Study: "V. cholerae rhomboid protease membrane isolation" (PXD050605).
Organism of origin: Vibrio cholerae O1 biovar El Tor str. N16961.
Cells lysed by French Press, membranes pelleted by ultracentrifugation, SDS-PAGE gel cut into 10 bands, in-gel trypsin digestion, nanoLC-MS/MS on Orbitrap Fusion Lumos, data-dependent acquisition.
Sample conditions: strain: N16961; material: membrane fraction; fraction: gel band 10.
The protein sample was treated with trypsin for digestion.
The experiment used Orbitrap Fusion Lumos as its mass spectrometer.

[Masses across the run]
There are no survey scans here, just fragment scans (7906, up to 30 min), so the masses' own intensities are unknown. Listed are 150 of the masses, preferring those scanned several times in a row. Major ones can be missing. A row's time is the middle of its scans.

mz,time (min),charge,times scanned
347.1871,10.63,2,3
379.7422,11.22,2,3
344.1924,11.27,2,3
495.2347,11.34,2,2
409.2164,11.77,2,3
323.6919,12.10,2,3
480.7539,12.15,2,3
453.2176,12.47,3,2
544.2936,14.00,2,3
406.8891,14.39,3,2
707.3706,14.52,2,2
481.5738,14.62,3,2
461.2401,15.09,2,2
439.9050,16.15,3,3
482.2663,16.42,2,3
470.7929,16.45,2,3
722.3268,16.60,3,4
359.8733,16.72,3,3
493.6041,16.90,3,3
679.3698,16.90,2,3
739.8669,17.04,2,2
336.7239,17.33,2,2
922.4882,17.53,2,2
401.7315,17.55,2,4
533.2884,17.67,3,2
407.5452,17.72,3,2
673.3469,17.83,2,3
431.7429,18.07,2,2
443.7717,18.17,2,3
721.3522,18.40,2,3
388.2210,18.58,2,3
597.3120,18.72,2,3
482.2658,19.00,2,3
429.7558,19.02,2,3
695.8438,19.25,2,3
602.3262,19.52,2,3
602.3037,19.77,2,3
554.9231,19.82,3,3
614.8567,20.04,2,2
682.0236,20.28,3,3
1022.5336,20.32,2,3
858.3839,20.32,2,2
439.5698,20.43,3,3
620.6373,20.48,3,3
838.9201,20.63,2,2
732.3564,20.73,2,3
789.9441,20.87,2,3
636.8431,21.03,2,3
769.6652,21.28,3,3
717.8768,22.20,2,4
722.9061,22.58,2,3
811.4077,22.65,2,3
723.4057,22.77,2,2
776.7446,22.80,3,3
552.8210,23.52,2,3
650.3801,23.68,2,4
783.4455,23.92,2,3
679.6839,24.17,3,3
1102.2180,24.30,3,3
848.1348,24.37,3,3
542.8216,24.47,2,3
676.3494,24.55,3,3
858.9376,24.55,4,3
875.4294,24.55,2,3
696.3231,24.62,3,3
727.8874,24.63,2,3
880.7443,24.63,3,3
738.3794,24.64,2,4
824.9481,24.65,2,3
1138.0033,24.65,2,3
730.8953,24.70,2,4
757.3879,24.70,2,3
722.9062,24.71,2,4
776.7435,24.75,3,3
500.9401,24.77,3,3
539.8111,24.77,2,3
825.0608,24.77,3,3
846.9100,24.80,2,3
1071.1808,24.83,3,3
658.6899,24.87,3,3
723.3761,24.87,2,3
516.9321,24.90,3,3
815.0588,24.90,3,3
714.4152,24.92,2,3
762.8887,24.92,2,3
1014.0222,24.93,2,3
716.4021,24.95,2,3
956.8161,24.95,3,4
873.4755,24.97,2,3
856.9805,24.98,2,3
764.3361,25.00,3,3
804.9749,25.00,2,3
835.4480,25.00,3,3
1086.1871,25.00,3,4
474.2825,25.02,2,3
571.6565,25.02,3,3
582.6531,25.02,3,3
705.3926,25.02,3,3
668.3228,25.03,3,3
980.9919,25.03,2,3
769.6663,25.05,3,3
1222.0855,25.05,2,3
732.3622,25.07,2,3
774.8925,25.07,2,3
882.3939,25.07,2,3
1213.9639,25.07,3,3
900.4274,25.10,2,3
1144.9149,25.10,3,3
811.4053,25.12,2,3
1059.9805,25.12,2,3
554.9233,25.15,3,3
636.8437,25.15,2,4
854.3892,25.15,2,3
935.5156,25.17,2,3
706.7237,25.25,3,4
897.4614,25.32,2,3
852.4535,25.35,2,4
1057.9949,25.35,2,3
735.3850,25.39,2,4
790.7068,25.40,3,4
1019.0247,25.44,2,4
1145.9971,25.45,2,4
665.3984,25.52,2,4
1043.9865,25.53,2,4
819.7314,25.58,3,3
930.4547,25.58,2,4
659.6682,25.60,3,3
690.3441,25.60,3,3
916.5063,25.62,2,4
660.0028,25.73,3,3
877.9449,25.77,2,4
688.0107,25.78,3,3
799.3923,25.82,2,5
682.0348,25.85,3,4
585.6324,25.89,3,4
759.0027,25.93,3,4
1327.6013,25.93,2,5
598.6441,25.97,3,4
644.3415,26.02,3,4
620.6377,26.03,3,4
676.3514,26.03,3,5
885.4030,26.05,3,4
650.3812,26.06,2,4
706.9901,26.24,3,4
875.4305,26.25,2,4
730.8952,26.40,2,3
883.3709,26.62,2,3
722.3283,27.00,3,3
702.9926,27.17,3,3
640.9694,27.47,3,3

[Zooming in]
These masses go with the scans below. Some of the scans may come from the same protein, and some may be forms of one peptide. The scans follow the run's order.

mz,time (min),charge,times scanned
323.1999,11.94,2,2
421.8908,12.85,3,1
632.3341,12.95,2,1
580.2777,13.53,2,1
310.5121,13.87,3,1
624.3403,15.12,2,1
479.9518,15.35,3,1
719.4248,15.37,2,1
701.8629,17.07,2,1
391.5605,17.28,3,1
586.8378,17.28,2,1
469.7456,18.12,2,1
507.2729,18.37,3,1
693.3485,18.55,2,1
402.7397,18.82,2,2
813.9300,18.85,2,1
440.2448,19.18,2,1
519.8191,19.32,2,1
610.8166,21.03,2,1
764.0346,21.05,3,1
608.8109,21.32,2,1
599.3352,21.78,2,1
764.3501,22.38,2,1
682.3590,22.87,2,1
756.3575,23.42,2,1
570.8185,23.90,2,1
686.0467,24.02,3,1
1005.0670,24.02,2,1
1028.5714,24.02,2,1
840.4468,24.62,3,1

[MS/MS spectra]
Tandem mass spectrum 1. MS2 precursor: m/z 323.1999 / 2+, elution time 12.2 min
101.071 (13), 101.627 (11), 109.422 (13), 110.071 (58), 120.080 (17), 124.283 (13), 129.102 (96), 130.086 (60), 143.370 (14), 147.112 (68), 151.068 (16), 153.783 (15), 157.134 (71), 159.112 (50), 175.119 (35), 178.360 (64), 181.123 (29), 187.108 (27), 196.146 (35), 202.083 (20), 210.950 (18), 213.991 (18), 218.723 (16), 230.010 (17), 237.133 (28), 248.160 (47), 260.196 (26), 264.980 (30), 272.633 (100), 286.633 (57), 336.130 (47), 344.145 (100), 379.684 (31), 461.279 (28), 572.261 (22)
Match: unassigned

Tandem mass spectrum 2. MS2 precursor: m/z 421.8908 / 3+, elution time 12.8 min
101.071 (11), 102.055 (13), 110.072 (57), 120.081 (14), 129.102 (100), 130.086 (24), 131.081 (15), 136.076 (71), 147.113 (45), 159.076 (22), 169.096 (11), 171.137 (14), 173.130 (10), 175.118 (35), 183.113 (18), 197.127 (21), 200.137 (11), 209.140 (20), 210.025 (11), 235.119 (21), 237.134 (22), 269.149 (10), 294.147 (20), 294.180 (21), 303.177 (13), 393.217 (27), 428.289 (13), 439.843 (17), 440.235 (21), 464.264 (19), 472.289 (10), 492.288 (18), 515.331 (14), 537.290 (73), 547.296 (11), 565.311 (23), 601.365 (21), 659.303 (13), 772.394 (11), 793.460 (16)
Match: ASGEKDALVVM[Oxidation]K
Match confidence: 99%
Source protein: Acetyl-coenzyme A carboxylase carboxyl transferase subunit beta (accD, Q9KTA3)
Peaks accounted for: 102.055 = immonium E; 129.102 = y1-H2O; 130.086 = y1-NH3; 131.081 = a2; 147.113 = y1; 159.076 = b2; 294.147 = y2; 393.217 = y3; 428.289 = y4-CH4SO; 492.288 = y4; 659.303 = b7; 772.394 = b8

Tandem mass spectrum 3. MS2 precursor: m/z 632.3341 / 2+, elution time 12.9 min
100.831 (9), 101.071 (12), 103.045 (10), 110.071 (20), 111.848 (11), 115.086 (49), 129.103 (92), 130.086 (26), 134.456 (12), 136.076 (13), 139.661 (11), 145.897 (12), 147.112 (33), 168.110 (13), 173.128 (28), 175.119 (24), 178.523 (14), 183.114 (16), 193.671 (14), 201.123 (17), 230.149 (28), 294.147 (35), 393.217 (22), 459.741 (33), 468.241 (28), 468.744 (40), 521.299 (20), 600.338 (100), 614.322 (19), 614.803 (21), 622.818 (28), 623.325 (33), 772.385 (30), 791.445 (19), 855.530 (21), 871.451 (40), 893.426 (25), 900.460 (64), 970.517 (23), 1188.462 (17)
The same neutral mass as scan 2, at another charge and at about the same time. Shared peaks include scan 2's b8, y1, y2 and y3.
Match: ASGEKDALVVM[Oxidation]K
Match confidence: 90%
Source protein: Acetyl-coenzyme A carboxylase carboxyl transferase subunit beta (accD, Q9KTA3)
Peaks accounted for: 129.103 = y1-H2O; 130.086 = y1-NH3; 147.112 = y1; 230.149 = y2-CH4SO; 294.147 = y2; 393.217 = y3; 600.338 = precursor-CH4SO²⁺; 623.325 = precursor-H2O²⁺; 772.385 = b8; 791.445 = y7; 855.530 = y8-CH4SO; 871.451 = b9; 970.517 = b10

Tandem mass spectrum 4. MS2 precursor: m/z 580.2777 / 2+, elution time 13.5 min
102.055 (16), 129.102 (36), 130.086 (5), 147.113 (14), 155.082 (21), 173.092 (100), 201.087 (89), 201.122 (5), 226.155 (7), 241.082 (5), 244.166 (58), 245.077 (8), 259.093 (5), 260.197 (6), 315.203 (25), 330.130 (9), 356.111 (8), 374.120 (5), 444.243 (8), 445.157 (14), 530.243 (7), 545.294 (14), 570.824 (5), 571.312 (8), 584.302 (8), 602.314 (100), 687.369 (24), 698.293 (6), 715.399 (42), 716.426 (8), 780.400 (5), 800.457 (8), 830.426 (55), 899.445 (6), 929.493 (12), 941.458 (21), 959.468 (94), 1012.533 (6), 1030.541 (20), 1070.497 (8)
Match: AEEDLGTEAPK
Match confidence: 99%
Source protein: Flagellar protein FliL (VC_2127, Q9KQ74)
Peaks accounted for: 102.055 = immonium E; 129.102 = y1-H2O; 130.086 = y1-NH3; 147.113 = y1; 173.092 = a2; 201.087 = b2; 226.155 = y2-H2O; 241.082 = internal EE-H2O; 244.166 = y2; 245.077 = internal ED; 259.093 = internal EE; 315.203 = y3; 330.130 = b3; 356.111 = internal EED-H2O; 374.120 = internal EED; 444.243 = y4; 445.157 = b4; 545.294 = y5; 584.302 = y6-H2O; 602.314 = y6; 698.293 = b7-H2O; 715.399 = y7; 830.426 = y8; 941.458 = y9-H2O; 959.468 = y9; 1070.497 = y10-H2O

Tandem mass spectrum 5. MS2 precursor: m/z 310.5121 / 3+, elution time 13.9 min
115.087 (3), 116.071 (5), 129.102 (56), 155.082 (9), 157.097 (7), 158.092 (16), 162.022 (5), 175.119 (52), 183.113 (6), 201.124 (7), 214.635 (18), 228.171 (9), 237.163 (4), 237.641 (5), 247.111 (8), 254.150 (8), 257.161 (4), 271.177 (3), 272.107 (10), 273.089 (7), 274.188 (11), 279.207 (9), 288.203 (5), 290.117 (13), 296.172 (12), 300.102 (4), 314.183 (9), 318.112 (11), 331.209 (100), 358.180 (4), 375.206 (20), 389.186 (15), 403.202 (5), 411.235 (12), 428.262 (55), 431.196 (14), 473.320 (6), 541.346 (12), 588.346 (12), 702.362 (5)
Match: unknown

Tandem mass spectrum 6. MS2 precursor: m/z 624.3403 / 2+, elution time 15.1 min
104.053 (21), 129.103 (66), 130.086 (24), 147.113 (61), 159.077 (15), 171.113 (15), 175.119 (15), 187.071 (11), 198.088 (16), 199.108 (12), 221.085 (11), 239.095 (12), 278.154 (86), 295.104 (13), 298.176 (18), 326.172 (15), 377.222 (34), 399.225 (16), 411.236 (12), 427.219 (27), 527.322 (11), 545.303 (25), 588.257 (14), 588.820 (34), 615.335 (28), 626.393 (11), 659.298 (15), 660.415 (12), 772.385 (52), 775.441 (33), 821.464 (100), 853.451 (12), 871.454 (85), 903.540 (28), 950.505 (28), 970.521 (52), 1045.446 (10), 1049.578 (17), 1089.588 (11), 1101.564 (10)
Against scan 2, this peptide measures about 15.98 Da lighter. Recurring here: that scan's b2, b7, b8 and y1.
Match: ASGEKDALVVMK
Match confidence: 90%
Source protein: Acetyl-coenzyme A carboxylase carboxyl transferase subunit beta (accD, Q9KTA3)
Peaks accounted for: 104.053 = immonium M; 129.103 = y1-H2O; 130.086 = y1-NH3; 147.113 = y1; 159.077 = b2; 187.071 = internal GE; 198.088 = b3-H2O; 278.154 = y2; 377.222 = y3; 399.225 = internal DALV; 545.303 = y10²⁺; 588.820 = y11²⁺; 615.335 = precursor-H2O²⁺; 659.298 = b7; 660.415 = y6; 772.385 = b8; 775.441 = y7; 853.451 = b9-H2O; 871.454 = b9; 903.540 = y8; 970.521 = b10; 1101.564 = b11

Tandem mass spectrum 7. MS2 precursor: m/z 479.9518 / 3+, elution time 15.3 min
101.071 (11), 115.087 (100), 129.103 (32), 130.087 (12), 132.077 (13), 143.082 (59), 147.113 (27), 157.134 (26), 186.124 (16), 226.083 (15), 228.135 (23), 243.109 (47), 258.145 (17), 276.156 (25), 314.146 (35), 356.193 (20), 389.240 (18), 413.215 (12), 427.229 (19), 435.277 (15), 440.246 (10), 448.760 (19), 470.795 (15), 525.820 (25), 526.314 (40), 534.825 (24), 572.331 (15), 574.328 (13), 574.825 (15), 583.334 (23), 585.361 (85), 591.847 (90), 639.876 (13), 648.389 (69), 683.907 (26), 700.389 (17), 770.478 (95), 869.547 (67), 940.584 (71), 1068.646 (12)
Match: AALNQAVGKPVIEK
Match confidence: 99%
Source protein: Flagellar protein FliL (VC_2127, Q9KQ74)
Peaks accounted for: 101.071 = immonium Q; 115.087 = a2; 129.103 = y1-H2O; 130.087 = y1-NH3; 143.082 = b2; 147.113 = y1; 186.124 = internal GK; 228.135 = internal LN; 243.109 = internal NQ; 258.145 = y2-H2O; 276.156 = y2; 314.146 = internal NQA; 356.193 = internal LNQ; 389.240 = y3; 413.215 = internal NQAV; 427.229 = internal ALNQ; 435.277 = y8²⁺; 470.795 = y9²⁺; 525.820 = y10-H2O²⁺; 526.314 = y10-NH3²⁺; 534.825 = y10²⁺; 583.334 = y11-NH3²⁺; 585.361 = y5; 591.847 = y11²⁺; 639.876 = y12-NH3²⁺; 648.389 = y12²⁺; 683.907 = y13²⁺; 770.478 = y7; 869.547 = y8; 940.584 = y9; 1068.646 = y10

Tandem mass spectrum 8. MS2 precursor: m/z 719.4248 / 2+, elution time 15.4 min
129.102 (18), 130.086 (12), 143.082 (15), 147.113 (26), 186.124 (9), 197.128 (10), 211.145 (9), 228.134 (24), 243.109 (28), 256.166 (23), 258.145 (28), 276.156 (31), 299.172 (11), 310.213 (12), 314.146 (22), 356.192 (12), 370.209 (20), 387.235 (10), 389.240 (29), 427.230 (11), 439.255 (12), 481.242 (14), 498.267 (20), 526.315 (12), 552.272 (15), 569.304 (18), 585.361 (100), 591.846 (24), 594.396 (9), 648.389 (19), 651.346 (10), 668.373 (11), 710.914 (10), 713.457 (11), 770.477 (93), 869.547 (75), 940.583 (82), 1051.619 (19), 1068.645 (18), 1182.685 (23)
Same neutral mass as scan 7, in a different charge state and at about the same time. Recurring here: scan 7's y3, y5, y7, y8, y9, y10, y11²⁺ and y12²⁺.
Match: AALNQAVGKPVIEK
Match confidence: 99%
Source protein: Flagellar protein FliL (VC_2127, Q9KQ74)
Peaks accounted for: 129.102 = y1-H2O; 130.086 = y1-NH3; 143.082 = b2; 147.113 = y1; 186.124 = internal GK; 197.128 = internal PV; 228.134 = internal LN; 243.109 = internal NQ; 256.166 = b3; 258.145 = y2-H2O; 276.156 = y2; 299.172 = internal ALN; 310.213 = internal PVI; 314.146 = internal NQA; 356.192 = internal LNQ; 370.209 = b4; 389.240 = y3; 427.230 = internal ALNQ; 439.255 = internal PVIE; 481.242 = b5-NH3; 498.267 = b5; 526.315 = y10-NH3²⁺; 569.304 = b6; 585.361 = y5; 591.846 = y11²⁺; 648.389 = y12²⁺; 651.346 = b7-NH3; 668.373 = b7; 710.914 = precursor-NH3²⁺; 713.457 = y6; 770.477 = y7; 869.547 = y8; 940.583 = y9; 1051.619 = y10-NH3; 1068.645 = y10; 1182.685 = y11

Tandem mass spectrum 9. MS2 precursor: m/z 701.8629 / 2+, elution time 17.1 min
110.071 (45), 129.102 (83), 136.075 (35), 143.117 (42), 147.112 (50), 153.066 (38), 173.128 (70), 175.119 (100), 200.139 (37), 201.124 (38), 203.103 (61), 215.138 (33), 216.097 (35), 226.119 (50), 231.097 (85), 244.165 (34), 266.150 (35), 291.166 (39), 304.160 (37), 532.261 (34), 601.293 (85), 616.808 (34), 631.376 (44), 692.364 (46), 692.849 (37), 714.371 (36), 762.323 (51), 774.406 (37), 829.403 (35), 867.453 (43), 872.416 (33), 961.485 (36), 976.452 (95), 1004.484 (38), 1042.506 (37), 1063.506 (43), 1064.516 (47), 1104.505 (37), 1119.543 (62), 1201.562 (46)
Match: GILDTEDAKDAVR
Match confidence: 90%
Source protein: L-lactate dehydrogenase (lldD, Q9KKW6)
Peaks accounted for: 143.117 = a2; 175.119 = y1; 616.808 = y11²⁺; 692.849 = precursor-H2O²⁺; 774.406 = y7; 1004.484 = y9; 1119.543 = y10

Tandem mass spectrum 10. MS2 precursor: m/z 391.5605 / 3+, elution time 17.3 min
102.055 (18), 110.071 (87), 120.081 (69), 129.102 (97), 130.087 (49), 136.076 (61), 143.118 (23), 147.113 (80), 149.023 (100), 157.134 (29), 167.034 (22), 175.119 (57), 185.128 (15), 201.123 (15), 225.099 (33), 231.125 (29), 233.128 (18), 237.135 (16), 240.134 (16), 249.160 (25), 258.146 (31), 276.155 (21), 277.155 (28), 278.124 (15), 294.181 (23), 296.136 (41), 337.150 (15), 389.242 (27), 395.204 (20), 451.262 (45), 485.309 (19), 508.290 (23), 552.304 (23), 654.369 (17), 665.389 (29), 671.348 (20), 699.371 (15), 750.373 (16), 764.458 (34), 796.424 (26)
Match: IASHVLYLEK
Match confidence: 99%
Source protein: Arginine transport ATP-binding protein ArtP (VC_A0760, Q9KLI4)
Peaks accounted for: 102.055 = immonium E; 110.071 = immonium H; 129.102 = y1-H2O; 130.087 = y1-NH3; 136.076 = immonium Y; 147.113 = y1; 157.134 = a2; 185.128 = b2; 225.099 = internal SH; 237.135 = internal HV; 249.160 = internal LY-CO; 258.146 = y2-H2O; 276.155 = y2; 277.155 = internal LY; 278.124 = internal ASH-H2O; 296.136 = internal ASH; 389.242 = y3; 395.204 = internal ASHV; 451.262 = y7²⁺; 508.290 = b5; 552.304 = y4; 665.389 = y5; 764.458 = y6

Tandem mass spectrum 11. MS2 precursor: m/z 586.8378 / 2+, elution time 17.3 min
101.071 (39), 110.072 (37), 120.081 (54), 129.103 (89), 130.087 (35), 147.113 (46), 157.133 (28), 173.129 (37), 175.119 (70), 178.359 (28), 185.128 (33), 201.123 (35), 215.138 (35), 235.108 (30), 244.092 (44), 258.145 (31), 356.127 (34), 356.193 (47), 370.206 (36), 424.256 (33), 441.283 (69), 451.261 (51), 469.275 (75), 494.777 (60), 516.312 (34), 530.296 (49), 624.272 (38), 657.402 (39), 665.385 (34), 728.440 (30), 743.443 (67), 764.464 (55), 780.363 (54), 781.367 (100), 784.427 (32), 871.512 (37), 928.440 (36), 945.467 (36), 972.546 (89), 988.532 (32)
The same neutral mass as scan 10, at another charge and at about the same time. Shared peaks include that scan's b2, y1, y5, y6 and y7²⁺.
Match: IASHVLYLEK
Match confidence: 99%
Source protein: Arginine transport ATP-binding protein ArtP (VC_A0760, Q9KLI4)
Peaks accounted for: 110.072 = immonium H; 129.103 = y1-H2O; 130.087 = y1-NH3; 147.113 = y1; 157.133 = a2; 185.128 = b2; 258.145 = y2-H2O; 451.261 = y7²⁺; 494.777 = y8²⁺; 530.296 = y9²⁺; 665.385 = y5; 764.464 = y6; 784.427 = b7; 988.532 = y8

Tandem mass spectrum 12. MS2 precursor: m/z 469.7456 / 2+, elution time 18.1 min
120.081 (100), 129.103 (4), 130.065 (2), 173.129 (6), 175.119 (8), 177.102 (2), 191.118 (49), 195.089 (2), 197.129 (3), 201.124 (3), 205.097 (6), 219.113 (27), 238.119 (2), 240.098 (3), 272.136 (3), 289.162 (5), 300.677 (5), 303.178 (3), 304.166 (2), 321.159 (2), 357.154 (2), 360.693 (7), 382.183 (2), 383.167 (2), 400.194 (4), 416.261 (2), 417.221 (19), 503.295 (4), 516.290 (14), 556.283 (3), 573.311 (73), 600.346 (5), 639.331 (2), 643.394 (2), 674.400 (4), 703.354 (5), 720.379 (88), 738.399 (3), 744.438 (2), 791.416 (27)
Match: FAFGVQNR
Match confidence: 99%
Source protein: Chemotaxis protein PomB (VC_0893, Q9KTK9)
Peaks accounted for: 120.081 = immonium F; 175.119 = y1; 177.102 = internal FG-CO; 191.118 = a2; 205.097 = internal FG; 219.113 = b2; 272.136 = y2-NH3; 289.162 = y2; 304.166 = internal FGV; 360.693 = y6²⁺; 400.194 = y3-NH3; 417.221 = y3; 516.290 = y4; 556.283 = y5-NH3; 573.311 = y5; 703.354 = y6-NH3; 720.379 = y6; 791.416 = y7

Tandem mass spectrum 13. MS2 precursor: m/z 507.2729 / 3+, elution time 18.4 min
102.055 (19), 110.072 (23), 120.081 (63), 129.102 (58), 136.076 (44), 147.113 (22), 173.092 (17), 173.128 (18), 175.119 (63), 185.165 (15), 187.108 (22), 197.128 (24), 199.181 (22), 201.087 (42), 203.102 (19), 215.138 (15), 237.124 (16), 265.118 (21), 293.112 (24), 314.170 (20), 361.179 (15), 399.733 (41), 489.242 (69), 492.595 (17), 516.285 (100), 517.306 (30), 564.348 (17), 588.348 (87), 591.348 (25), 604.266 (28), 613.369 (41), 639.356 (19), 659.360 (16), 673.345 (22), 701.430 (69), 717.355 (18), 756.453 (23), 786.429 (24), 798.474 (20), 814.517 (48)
Match: RRLETFLDQGER
Match confidence: 90%
Source protein: Acetyl-coenzyme A carboxylase carboxyl transferase subunit beta (accD, Q9KTA3)
Peaks accounted for: 102.055 = immonium E; 120.081 = immonium F; 175.119 = y1; 361.179 = y3; 489.242 = y4; 516.285 = b8²⁺; 604.266 = y5; 639.356 = b5-NH3; 673.345 = b11²⁺; 717.355 = y6; 786.429 = b6-NH3

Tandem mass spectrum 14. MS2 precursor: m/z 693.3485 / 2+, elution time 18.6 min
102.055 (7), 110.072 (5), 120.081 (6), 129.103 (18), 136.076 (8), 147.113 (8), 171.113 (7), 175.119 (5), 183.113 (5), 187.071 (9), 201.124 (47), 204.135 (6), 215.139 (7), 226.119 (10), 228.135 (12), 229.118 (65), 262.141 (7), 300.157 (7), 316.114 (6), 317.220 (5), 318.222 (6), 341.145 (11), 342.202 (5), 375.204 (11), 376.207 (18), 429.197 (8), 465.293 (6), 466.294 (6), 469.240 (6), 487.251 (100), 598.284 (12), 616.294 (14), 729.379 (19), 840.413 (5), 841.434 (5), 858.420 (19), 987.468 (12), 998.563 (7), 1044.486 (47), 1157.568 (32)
Match: VELGEELEPQDK
Match confidence: 90%
Source protein: Acetyl-coenzyme A carboxylase carboxyl transferase subunit beta (accD, Q9KTA3)
Peaks accounted for: 102.055 = immonium E; 129.103 = y1-H2O; 147.113 = y1; 171.113 = internal LG; 187.071 = internal GE; 201.124 = a2; 226.119 = internal PQ; 229.118 = b2; 262.141 = y2; 300.157 = internal ELG; 316.114 = internal GEE; 341.145 = internal PQD; 342.202 = b3; 429.197 = internal ELGE; 469.240 = y4-H2O; 487.251 = y4; 598.284 = y5-H2O; 616.294 = y5; 729.379 = y6; 840.413 = y7-H2O; 858.420 = y7; 987.468 = y8; 1044.486 = y9; 1157.568 = y10

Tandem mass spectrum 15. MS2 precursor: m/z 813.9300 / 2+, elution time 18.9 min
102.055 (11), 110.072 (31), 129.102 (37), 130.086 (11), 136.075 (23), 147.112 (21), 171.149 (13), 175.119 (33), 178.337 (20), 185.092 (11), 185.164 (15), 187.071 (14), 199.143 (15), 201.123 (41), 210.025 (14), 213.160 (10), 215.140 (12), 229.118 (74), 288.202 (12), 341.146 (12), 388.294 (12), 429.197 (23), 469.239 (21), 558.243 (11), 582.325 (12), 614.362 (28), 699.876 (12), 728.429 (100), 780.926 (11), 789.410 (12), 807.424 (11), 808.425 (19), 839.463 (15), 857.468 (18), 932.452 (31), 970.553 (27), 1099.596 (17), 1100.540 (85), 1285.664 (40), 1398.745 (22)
Relative to scan 14, the neutral mass is about 241.16 Da heavier. The peaks in common include that scan's b2 and y1. Moved by the same mass: that scan's y4 to 728.429 (y6 here), y5 to 857.468 (y7 here), y6 to 970.553 (y8 here), y7 to 1099.596 (y9 here), y9 to 1285.664 (y11 here).
Match: VELGEELEPQDKLK
Match confidence: 99%
Source protein: Acetyl-coenzyme A carboxylase carboxyl transferase subunit beta (accD, Q9KTA3)
Peaks accounted for: 102.055 = immonium E; 129.102 = y1-H2O; 130.086 = y1-NH3; 147.112 = y1; 187.071 = internal GE; 201.123 = a2; 229.118 = b2; 341.146 = internal PQD; 388.294 = y3; 429.197 = internal ELGE; 469.239 = internal PQDK; 582.325 = internal PQDKL; 699.876 = y12²⁺; 728.429 = y6; 839.463 = y7-H2O; 857.468 = y7; 970.553 = y8; 1099.596 = y9; 1285.664 = y11; 1398.745 = y12

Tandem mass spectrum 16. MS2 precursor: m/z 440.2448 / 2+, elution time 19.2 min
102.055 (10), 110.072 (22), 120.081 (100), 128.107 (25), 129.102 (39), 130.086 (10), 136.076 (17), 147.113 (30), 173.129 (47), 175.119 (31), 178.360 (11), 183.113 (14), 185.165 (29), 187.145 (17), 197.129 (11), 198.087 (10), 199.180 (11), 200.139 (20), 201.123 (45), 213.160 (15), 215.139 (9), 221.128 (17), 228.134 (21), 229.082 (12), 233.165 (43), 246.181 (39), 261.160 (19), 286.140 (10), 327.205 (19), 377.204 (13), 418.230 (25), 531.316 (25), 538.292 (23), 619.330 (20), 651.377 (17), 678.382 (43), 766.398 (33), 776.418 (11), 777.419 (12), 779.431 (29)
Match: LFELTEK
Match confidence: 95%
Source protein: Histidinol dehydrogenase (hisD, Q9F854)
Peaks accounted for: 102.055 = immonium E; 120.081 = immonium F; 129.102 = y1-H2O; 130.086 = y1-NH3; 147.113 = y1; 233.165 = a2; 261.160 = b2; 377.204 = y3; 619.330 = y5; 766.398 = y6

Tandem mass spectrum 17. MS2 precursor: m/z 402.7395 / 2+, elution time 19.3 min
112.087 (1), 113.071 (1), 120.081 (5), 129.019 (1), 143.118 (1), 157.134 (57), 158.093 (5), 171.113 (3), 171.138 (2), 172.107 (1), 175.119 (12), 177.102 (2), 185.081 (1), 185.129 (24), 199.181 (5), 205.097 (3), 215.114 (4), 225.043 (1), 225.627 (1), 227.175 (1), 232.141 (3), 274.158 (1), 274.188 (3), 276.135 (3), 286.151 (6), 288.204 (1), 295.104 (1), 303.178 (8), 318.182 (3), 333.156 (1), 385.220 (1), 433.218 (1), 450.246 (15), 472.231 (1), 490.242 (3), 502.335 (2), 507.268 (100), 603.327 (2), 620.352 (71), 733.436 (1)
Match: ALIGFAGR
Match confidence: 99%
Source protein: Acetyl-coenzyme A carboxylase carboxyl transferase subunit beta (accD, Q9KTA3)
Peaks accounted for: 112.087 = immonium R-NH3; 120.081 = immonium F; 143.118 = internal IG-CO; 157.134 = a2; 158.093 = y1-NH3; 171.113 = internal IG; 175.119 = y1; 177.102 = internal GF-CO; 185.129 = b2; 199.181 = internal LI-CO; 205.097 = internal GF; 215.114 = y2-NH3; 225.627 = y4²⁺; 227.175 = internal LI; 232.141 = y2; 276.135 = internal GFA; 286.151 = y3-NH3; 303.178 = y3; 318.182 = internal IGF; 333.156 = internal GFAG; 433.218 = y4-NH3; 450.246 = y4; 490.242 = y5-NH3; 507.268 = y5; 603.327 = y6-NH3; 620.352 = y6; 733.436 = y7

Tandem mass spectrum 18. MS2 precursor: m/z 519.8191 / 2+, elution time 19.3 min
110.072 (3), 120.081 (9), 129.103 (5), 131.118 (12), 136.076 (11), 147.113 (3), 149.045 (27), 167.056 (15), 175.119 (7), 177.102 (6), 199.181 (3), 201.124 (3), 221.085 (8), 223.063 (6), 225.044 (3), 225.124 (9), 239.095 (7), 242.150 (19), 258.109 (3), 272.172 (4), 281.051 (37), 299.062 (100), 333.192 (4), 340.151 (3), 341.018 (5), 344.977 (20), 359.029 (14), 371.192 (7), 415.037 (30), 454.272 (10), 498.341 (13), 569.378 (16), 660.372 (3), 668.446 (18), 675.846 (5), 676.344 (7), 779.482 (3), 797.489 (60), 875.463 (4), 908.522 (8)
Match: LQEVAPLIR
Match confidence: 99%
Source protein: Protein-glutamate methylesterase/protein-glutamine glutaminase 3 (cheB3, Q9KS59)
Peaks accounted for: 175.119 = y1; 225.124 = b2-NH3; 242.150 = b2; 371.192 = b3; 454.272 = y8-H2O²⁺; 498.341 = y4; 569.378 = y5; 668.446 = y6; 779.482 = y7-H2O; 797.489 = y7; 908.522 = y8-NH3

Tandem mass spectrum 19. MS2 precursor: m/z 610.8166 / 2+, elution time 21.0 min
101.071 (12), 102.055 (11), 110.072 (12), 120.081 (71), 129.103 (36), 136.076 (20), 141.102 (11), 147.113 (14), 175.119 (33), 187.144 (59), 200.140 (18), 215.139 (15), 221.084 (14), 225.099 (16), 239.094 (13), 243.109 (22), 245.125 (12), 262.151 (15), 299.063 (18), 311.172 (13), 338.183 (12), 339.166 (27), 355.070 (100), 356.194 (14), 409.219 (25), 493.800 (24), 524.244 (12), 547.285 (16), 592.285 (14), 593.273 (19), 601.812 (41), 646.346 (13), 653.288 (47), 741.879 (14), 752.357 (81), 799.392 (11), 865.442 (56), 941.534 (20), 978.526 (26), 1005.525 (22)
Match: QNLLVEDSFR
Match confidence: 98%
Source protein: TolA protein (VC_1837, Q9KR10)
Peaks accounted for: 101.071 = a1; 102.055 = immonium E; 120.081 = immonium F; 175.119 = y1; 225.099 = b2-H2O; 243.109 = b2; 338.183 = b3-H2O; 339.166 = b3-NH3; 356.194 = b3; 409.219 = y3; 524.244 = y4; 601.812 = precursor-H2O²⁺; 653.288 = y5; 752.357 = y6; 865.442 = y7; 978.526 = y8

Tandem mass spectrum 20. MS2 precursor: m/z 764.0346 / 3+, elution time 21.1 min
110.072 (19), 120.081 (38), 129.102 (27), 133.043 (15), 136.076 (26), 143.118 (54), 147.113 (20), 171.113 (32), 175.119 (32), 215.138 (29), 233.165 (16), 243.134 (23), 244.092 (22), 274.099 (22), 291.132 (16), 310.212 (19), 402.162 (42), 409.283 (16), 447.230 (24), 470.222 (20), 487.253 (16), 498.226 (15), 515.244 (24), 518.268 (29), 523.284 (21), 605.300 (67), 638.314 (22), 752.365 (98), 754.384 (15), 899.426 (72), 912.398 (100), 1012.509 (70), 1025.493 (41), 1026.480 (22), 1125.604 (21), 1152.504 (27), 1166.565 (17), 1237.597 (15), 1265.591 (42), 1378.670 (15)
Match: AVEAAIEHNC[Carbamidomethyl]GLIC[Carbamidomethyl]FSASGGAR
Match confidence: 90%
Source protein: Acetyl-coenzyme A carboxylase carboxyl transferase subunit beta (accD, Q9KTA3)
Peaks accounted for: 110.072 = immonium H; 120.081 = immonium F; 133.043 = immonium C(cam); 143.118 = a2; 171.113 = b2; 175.119 = y1; 215.138 = internal IE-CO; 243.134 = internal IE; 447.230 = y5; 518.268 = y6; 605.300 = y7; 752.365 = y8; 912.398 = y9; 1025.493 = y10; 1152.504 = b11; 1237.597 = a12; 1265.591 = b12; 1378.670 = b13

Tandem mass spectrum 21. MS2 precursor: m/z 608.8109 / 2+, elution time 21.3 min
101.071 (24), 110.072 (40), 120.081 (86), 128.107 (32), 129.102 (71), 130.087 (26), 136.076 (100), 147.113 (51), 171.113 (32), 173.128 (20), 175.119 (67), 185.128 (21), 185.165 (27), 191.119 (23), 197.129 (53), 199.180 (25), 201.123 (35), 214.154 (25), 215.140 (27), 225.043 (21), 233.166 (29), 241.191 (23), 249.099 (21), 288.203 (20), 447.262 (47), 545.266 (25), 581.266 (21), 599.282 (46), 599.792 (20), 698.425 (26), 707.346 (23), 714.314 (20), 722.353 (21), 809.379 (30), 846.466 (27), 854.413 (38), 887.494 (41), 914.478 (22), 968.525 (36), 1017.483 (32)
Match: none found

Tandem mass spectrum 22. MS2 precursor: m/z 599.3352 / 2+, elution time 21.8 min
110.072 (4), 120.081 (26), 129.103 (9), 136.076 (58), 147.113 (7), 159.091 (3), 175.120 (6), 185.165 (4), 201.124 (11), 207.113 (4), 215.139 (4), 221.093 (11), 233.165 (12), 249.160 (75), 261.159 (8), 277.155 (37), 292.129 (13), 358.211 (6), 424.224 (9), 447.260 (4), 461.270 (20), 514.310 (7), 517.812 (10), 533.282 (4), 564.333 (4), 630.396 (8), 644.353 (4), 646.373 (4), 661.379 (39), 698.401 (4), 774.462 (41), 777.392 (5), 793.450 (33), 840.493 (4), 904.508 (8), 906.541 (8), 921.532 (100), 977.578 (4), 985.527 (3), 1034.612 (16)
Match: YGAIYTQLIR
Match confidence: 50%
Next best: YGALYTQLIR (50%)
Source protein: TolA protein (VC_1837, Q9KR10)
Peaks accounted for under the best match: 136.076 = immonium Y; 175.120 = y1; 221.093 = b2; 292.129 = b3; 517.812 = y9²⁺; 630.396 = y5; 793.450 = y6; 906.541 = y7; 977.578 = y8; 1034.612 = y9

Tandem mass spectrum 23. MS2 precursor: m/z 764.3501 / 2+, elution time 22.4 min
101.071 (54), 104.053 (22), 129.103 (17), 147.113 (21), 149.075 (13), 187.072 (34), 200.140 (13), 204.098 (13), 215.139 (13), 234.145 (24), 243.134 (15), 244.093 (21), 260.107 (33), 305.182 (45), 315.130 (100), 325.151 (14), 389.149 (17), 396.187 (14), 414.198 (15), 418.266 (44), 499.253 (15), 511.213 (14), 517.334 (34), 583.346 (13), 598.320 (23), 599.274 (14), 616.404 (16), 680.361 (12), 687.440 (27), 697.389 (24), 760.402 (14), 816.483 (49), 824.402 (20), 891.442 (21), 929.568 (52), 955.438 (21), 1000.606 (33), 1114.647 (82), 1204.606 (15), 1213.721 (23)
Match: MQEALMSLM[Oxidation]QMAK
Match confidence: 50%
Next best: MQEALMSLMQM[Oxidation]AK (35%)
Source protein: Acetyl-coenzyme A carboxylase carboxyl transferase subunit beta (accD, Q9KTA3)
Peaks accounted for under the best match: 101.071 = immonium Q; 104.053 = immonium M; 129.103 = y1-H2O; 147.113 = y1; 200.140 = y2-H2O; 260.107 = b2; 389.149 = b3; 760.402 = y7-CH4SO; 824.402 = y7; 891.442 = y8-CH4SO; 955.438 = y8; 1204.606 = y11-CH4SO
Probably co-isolated: ADQVNALEAVVIASK/2 at m/z 764.42, with 187.072 = b2; 234.145 = y2; 305.182 = y3; 315.130 = b3; 414.198 = b4; 418.266 = y4; 517.334 = y5; 616.404 = y6; 687.440 = y7; 816.483 = y8; 929.568 = y9; 1000.606 = y10; 1114.647 = y11; 1213.721 = y12

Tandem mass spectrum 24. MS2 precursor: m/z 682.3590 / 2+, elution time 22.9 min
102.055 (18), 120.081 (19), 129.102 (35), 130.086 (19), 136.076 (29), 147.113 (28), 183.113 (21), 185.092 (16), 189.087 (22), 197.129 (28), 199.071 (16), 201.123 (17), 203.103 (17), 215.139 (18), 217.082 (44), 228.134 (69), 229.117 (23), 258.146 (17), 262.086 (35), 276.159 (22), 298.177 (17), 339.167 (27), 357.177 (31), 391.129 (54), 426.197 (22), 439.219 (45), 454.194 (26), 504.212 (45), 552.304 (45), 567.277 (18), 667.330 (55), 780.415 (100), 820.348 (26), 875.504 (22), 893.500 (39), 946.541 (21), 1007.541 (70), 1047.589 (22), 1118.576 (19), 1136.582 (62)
Match: AGVENLLDLYEK
Match confidence: 99%
Source protein: L-lactate dehydrogenase (lldD, Q9KKW6)
Peaks accounted for: 102.055 = immonium E; 129.102 = y1-H2O; 130.086 = y1-NH3; 136.076 = immonium Y; 147.113 = y1; 201.123 = internal VE-CO; 228.134 = b3; 229.117 = internal VE; 258.146 = y2-H2O; 339.167 = b4-H2O; 357.177 = b4; 439.219 = y3; 454.194 = b5-NH3; 552.304 = y4; 567.277 = b6-NH3; 667.330 = y5; 780.415 = y6; 893.500 = y7; 1007.541 = y8; 1118.576 = y9-H2O; 1136.582 = y9

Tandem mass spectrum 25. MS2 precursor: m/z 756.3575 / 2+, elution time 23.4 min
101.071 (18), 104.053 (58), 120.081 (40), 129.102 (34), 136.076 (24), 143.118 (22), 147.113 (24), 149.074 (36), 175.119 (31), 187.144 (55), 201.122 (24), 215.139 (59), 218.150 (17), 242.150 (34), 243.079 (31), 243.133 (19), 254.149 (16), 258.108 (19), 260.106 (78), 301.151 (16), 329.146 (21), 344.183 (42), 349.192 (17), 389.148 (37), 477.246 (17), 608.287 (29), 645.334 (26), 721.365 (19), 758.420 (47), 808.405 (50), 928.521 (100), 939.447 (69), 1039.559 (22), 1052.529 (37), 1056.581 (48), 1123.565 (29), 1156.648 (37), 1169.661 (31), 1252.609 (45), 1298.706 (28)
Match: MQEALMSLMQMAK
Match confidence: 99%
Source protein: Acetyl-coenzyme A carboxylase carboxyl transferase subunit beta (accD, Q9KTA3)
Peaks accounted for: 101.071 = immonium Q; 104.053 = immonium M; 129.102 = y1-H2O; 147.113 = y1; 201.122 = y2-NH3; 218.150 = y2; 243.079 = b2-NH3; 258.108 = internal QE; 260.106 = b2; 329.146 = internal QEA; 349.192 = y3; 389.148 = b3; 477.246 = y4; 608.287 = y5; 808.405 = y7; 939.447 = y8; 1052.529 = y9; 1123.565 = y10; 1252.609 = y11

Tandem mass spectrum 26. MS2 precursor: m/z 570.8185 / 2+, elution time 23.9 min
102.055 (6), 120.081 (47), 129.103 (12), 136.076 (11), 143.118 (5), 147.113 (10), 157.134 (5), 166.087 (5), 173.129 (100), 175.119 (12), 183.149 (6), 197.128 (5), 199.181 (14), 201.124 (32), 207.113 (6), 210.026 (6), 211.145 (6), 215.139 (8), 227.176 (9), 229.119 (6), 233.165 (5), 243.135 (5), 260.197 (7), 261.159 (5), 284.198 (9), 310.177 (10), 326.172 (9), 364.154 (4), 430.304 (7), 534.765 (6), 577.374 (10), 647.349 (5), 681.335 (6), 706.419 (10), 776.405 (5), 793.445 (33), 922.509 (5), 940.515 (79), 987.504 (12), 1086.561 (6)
Match: SIFSEFGLLK
Match confidence: 99%
Source protein: Adenylosuccinate lyase (purB, A0A0H3AL67)
Peaks accounted for: 102.055 = immonium E; 120.081 = immonium F; 129.103 = y1-H2O; 147.113 = y1; 173.129 = a2; 199.181 = internal LL-CO; 201.124 = b2; 227.176 = internal LL; 233.165 = internal IF-CO; 260.197 = y2; 261.159 = internal IF; 284.198 = internal GLL; 430.304 = y4; 577.374 = y5; 706.419 = y6; 793.445 = y7; 922.509 = y8-H2O; 940.515 = y8

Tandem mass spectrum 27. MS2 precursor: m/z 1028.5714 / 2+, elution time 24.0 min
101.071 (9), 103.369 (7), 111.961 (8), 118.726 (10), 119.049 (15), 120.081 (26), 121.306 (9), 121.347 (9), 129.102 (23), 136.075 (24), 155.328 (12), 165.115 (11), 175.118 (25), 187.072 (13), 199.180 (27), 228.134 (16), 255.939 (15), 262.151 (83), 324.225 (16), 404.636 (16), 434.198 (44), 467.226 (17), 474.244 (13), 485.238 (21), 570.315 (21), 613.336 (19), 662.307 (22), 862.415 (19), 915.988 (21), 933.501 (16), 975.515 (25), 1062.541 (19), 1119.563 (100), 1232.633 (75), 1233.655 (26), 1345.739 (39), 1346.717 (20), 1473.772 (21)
Match: LIPTGTGALLGSLTVLDGDSR
Match confidence: 99%
Source protein: TolA protein (VC_1837, Q9KR10)
Peaks accounted for: 175.118 = y1; 199.180 = a2; 262.151 = y2; 324.225 = b3; 434.198 = y4; 662.307 = y6; 862.415 = y8; 975.515 = y9; 1062.541 = y10; 1119.563 = y11; 1232.633 = y12; 1345.739 = y13; 1473.772 = y15

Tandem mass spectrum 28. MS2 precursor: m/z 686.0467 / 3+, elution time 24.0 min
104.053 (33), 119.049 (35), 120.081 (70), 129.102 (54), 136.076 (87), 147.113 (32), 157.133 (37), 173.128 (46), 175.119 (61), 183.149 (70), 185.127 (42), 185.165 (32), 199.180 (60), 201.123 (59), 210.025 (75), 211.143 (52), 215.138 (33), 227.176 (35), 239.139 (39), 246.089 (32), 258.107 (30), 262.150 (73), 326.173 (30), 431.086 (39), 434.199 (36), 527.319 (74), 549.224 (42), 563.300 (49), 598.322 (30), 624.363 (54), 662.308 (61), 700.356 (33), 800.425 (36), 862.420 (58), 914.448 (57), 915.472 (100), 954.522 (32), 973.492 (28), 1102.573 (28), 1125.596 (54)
The same neutral mass as scan 27, in a different charge state and at about the same time. Recurring here: scan 27's y1, y2, y4, y6 and y8.
Match: LIPTGTGALLGSLTVLDGDSR
Match confidence: 90%
Source protein: TolA protein (VC_1837, Q9KR10)
Peaks accounted for: 175.119 = y1; 199.180 = a2; 227.176 = b2; 262.150 = y2; 434.199 = y4; 549.224 = y5; 662.308 = y6; 862.420 = y8; 915.472 = y19²⁺

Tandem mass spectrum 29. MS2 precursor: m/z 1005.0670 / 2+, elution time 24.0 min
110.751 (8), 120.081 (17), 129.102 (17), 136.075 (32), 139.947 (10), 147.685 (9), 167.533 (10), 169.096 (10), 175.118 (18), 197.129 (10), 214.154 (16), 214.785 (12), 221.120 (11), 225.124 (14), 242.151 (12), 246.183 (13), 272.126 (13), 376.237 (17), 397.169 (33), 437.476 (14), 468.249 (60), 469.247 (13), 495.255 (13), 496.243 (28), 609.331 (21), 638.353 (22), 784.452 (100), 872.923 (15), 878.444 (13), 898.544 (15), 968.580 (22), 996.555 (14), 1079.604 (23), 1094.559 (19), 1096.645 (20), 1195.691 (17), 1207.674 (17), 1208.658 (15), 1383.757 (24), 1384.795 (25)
Match: QLDGVLSTVQALPAIADAVK
Match confidence: 90%
Source protein: L-lactate dehydrogenase (lldD, Q9KKW6)
Peaks accounted for: 129.102 = y1-H2O; 169.096 = internal PA; 214.154 = a2; 225.124 = b2-NH3; 242.151 = b2; 246.183 = y2; 272.126 = internal DGV; 397.169 = b4-NH3; 468.249 = internal PAIAD; 495.255 = b5-H2O; 496.243 = b5-NH3; 609.331 = b6-NH3; 784.452 = y8; 968.580 = y10; 996.555 = precursor-NH3²⁺; 1079.604 = y11-NH3; 1096.645 = y11; 1195.691 = y12; 1207.674 = b12-H2O; 1208.658 = b12-NH3; 1383.757 = y14

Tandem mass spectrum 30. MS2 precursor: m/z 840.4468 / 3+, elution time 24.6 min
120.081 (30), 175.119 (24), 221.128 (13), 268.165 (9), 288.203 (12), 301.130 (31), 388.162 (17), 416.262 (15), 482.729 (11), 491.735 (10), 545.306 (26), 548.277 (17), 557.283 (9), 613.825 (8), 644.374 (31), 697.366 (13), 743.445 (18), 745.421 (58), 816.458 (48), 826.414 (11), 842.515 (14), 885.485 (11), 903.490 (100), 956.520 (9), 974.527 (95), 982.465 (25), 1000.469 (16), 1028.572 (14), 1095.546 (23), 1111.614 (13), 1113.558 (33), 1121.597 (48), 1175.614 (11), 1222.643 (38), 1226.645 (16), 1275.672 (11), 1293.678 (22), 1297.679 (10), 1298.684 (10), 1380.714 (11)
Match: YHSPLVESSLLATFASATVEQLR
Match confidence: 99%
Source protein: Flagellar protein FliL (VC_2127, Q9KQ74)
Peaks accounted for: 120.081 = immonium F; 175.119 = y1; 288.203 = y2; 301.130 = b2; 388.162 = b3; 416.262 = y3; 491.735 = b9-H2O²⁺; 545.306 = y4; 548.277 = b10-H2O²⁺; 557.283 = b10²⁺; 613.825 = b11²⁺; 644.374 = y5; 697.366 = b6; 745.421 = y6; 816.458 = y7; 826.414 = b7; 885.485 = y8-H2O; 903.490 = y8; 956.520 = y9-H2O; 974.527 = y9; 982.465 = b9-H2O; 1000.469 = b9; 1095.546 = b10-H2O; 1113.558 = b10; 1121.597 = y10; 1222.643 = y11; 1226.645 = b11; 1275.672 = y12-H2O; 1293.678 = y12; 1297.679 = b12; 1298.684 = b12+i; 1380.714 = b13-H2O

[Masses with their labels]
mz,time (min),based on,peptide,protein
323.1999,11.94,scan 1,unknown,-
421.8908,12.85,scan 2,ASGEKDALVVM[Oxidation]K,accD
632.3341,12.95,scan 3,ASGEKDALVVM[Oxidation]K,accD
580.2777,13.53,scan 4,AEEDLGTEAPK,Flagellar protein FliL (Q9KQ74)
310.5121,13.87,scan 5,unknown,-
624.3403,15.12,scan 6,ASGEKDALVVMK,accD
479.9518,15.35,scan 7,AALNQAVGKPVIEK,Flagellar protein FliL (Q9KQ74)
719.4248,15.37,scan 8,AALNQAVGKPVIEK,Flagellar protein FliL (Q9KQ74)
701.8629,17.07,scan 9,GILDTEDAKDAVR,lldD
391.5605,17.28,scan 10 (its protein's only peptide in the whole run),IASHVLYLEK,Arginine transport ATP-binding protein ArtP (Q9KLI4) (rests on one peptide)
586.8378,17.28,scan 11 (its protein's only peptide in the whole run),IASHVLYLEK,Arginine transport ATP-binding protein ArtP (Q9KLI4) (rests on one peptide)
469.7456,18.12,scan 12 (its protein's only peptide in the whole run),FAFGVQNR,Chemotaxis protein PomB (Q9KTK9) (rests on one peptide)
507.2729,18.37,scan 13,RRLETFLDQGER,accD
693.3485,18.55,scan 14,VELGEELEPQDK,accD
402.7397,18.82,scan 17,ALIGFAGR,accD
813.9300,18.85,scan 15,VELGEELEPQDKLK,accD
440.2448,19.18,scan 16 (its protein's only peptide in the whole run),LFELTEK,hisD (rests on one peptide)
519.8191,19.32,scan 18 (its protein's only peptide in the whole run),LQEVAPLIR,cheB3 (rests on one peptide)
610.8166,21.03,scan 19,QNLLVEDSFR,TolA protein (Q9KR10)
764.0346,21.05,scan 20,AVEAAIEHNC[Carbamidomethyl]GLIC[Carbamidomethyl]FSASGGAR,accD
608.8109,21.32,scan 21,unknown,-
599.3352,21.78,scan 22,YGAIYTQLIR (I or L uncertain),TolA protein (Q9KR10)
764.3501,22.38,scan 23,MQEALMSLM[Oxidation]QMAK (site uncertain),accD
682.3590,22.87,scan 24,AGVENLLDLYEK,lldD
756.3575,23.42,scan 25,MQEALMSLMQMAK,accD
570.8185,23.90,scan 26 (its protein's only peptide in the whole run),SIFSEFGLLK,purB (rests on one peptide)
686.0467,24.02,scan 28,LIPTGTGALLGSLTVLDGDSR,TolA protein (Q9KR10)
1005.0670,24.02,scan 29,QLDGVLSTVQALPAIADAVK,lldD
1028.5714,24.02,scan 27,LIPTGTGALLGSLTVLDGDSR,TolA protein (Q9KR10)
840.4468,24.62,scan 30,YHSPLVESSLLATFASATVEQLR,Flagellar protein FliL (Q9KQ74)

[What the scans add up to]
- Scans 2, 3, 6, 13, 14, 15, 17, 20, 23 and 25: 7 peptides of Acetyl-coenzyme A carboxylase carboxyl transferase subunit beta (accD, Q9KTA3). These scans cover residues 61-86, 103-114, 147-181 and 225-232 of its 308 residues.
- Scans 4, 7, 8 and 30: 3 peptides of Flagellar protein FliL (VC_2127, Q9KQ74). These scans cover residues 2-12, 105-127 and 145-158 of its 167 residues.
- Scans 9, 24 and 29: 3 peptides of L-lactate dehydrogenase (lldD, Q9KKW6). These scans cover residues 252-264, 279-298 and 342-353 of its 378 residues.
- Scans 19, 22, 27 and 28: 3 peptides of TolA protein (VC_1837, Q9KR10). These scans cover residues 269-288 and 298-318 of its 356 residues.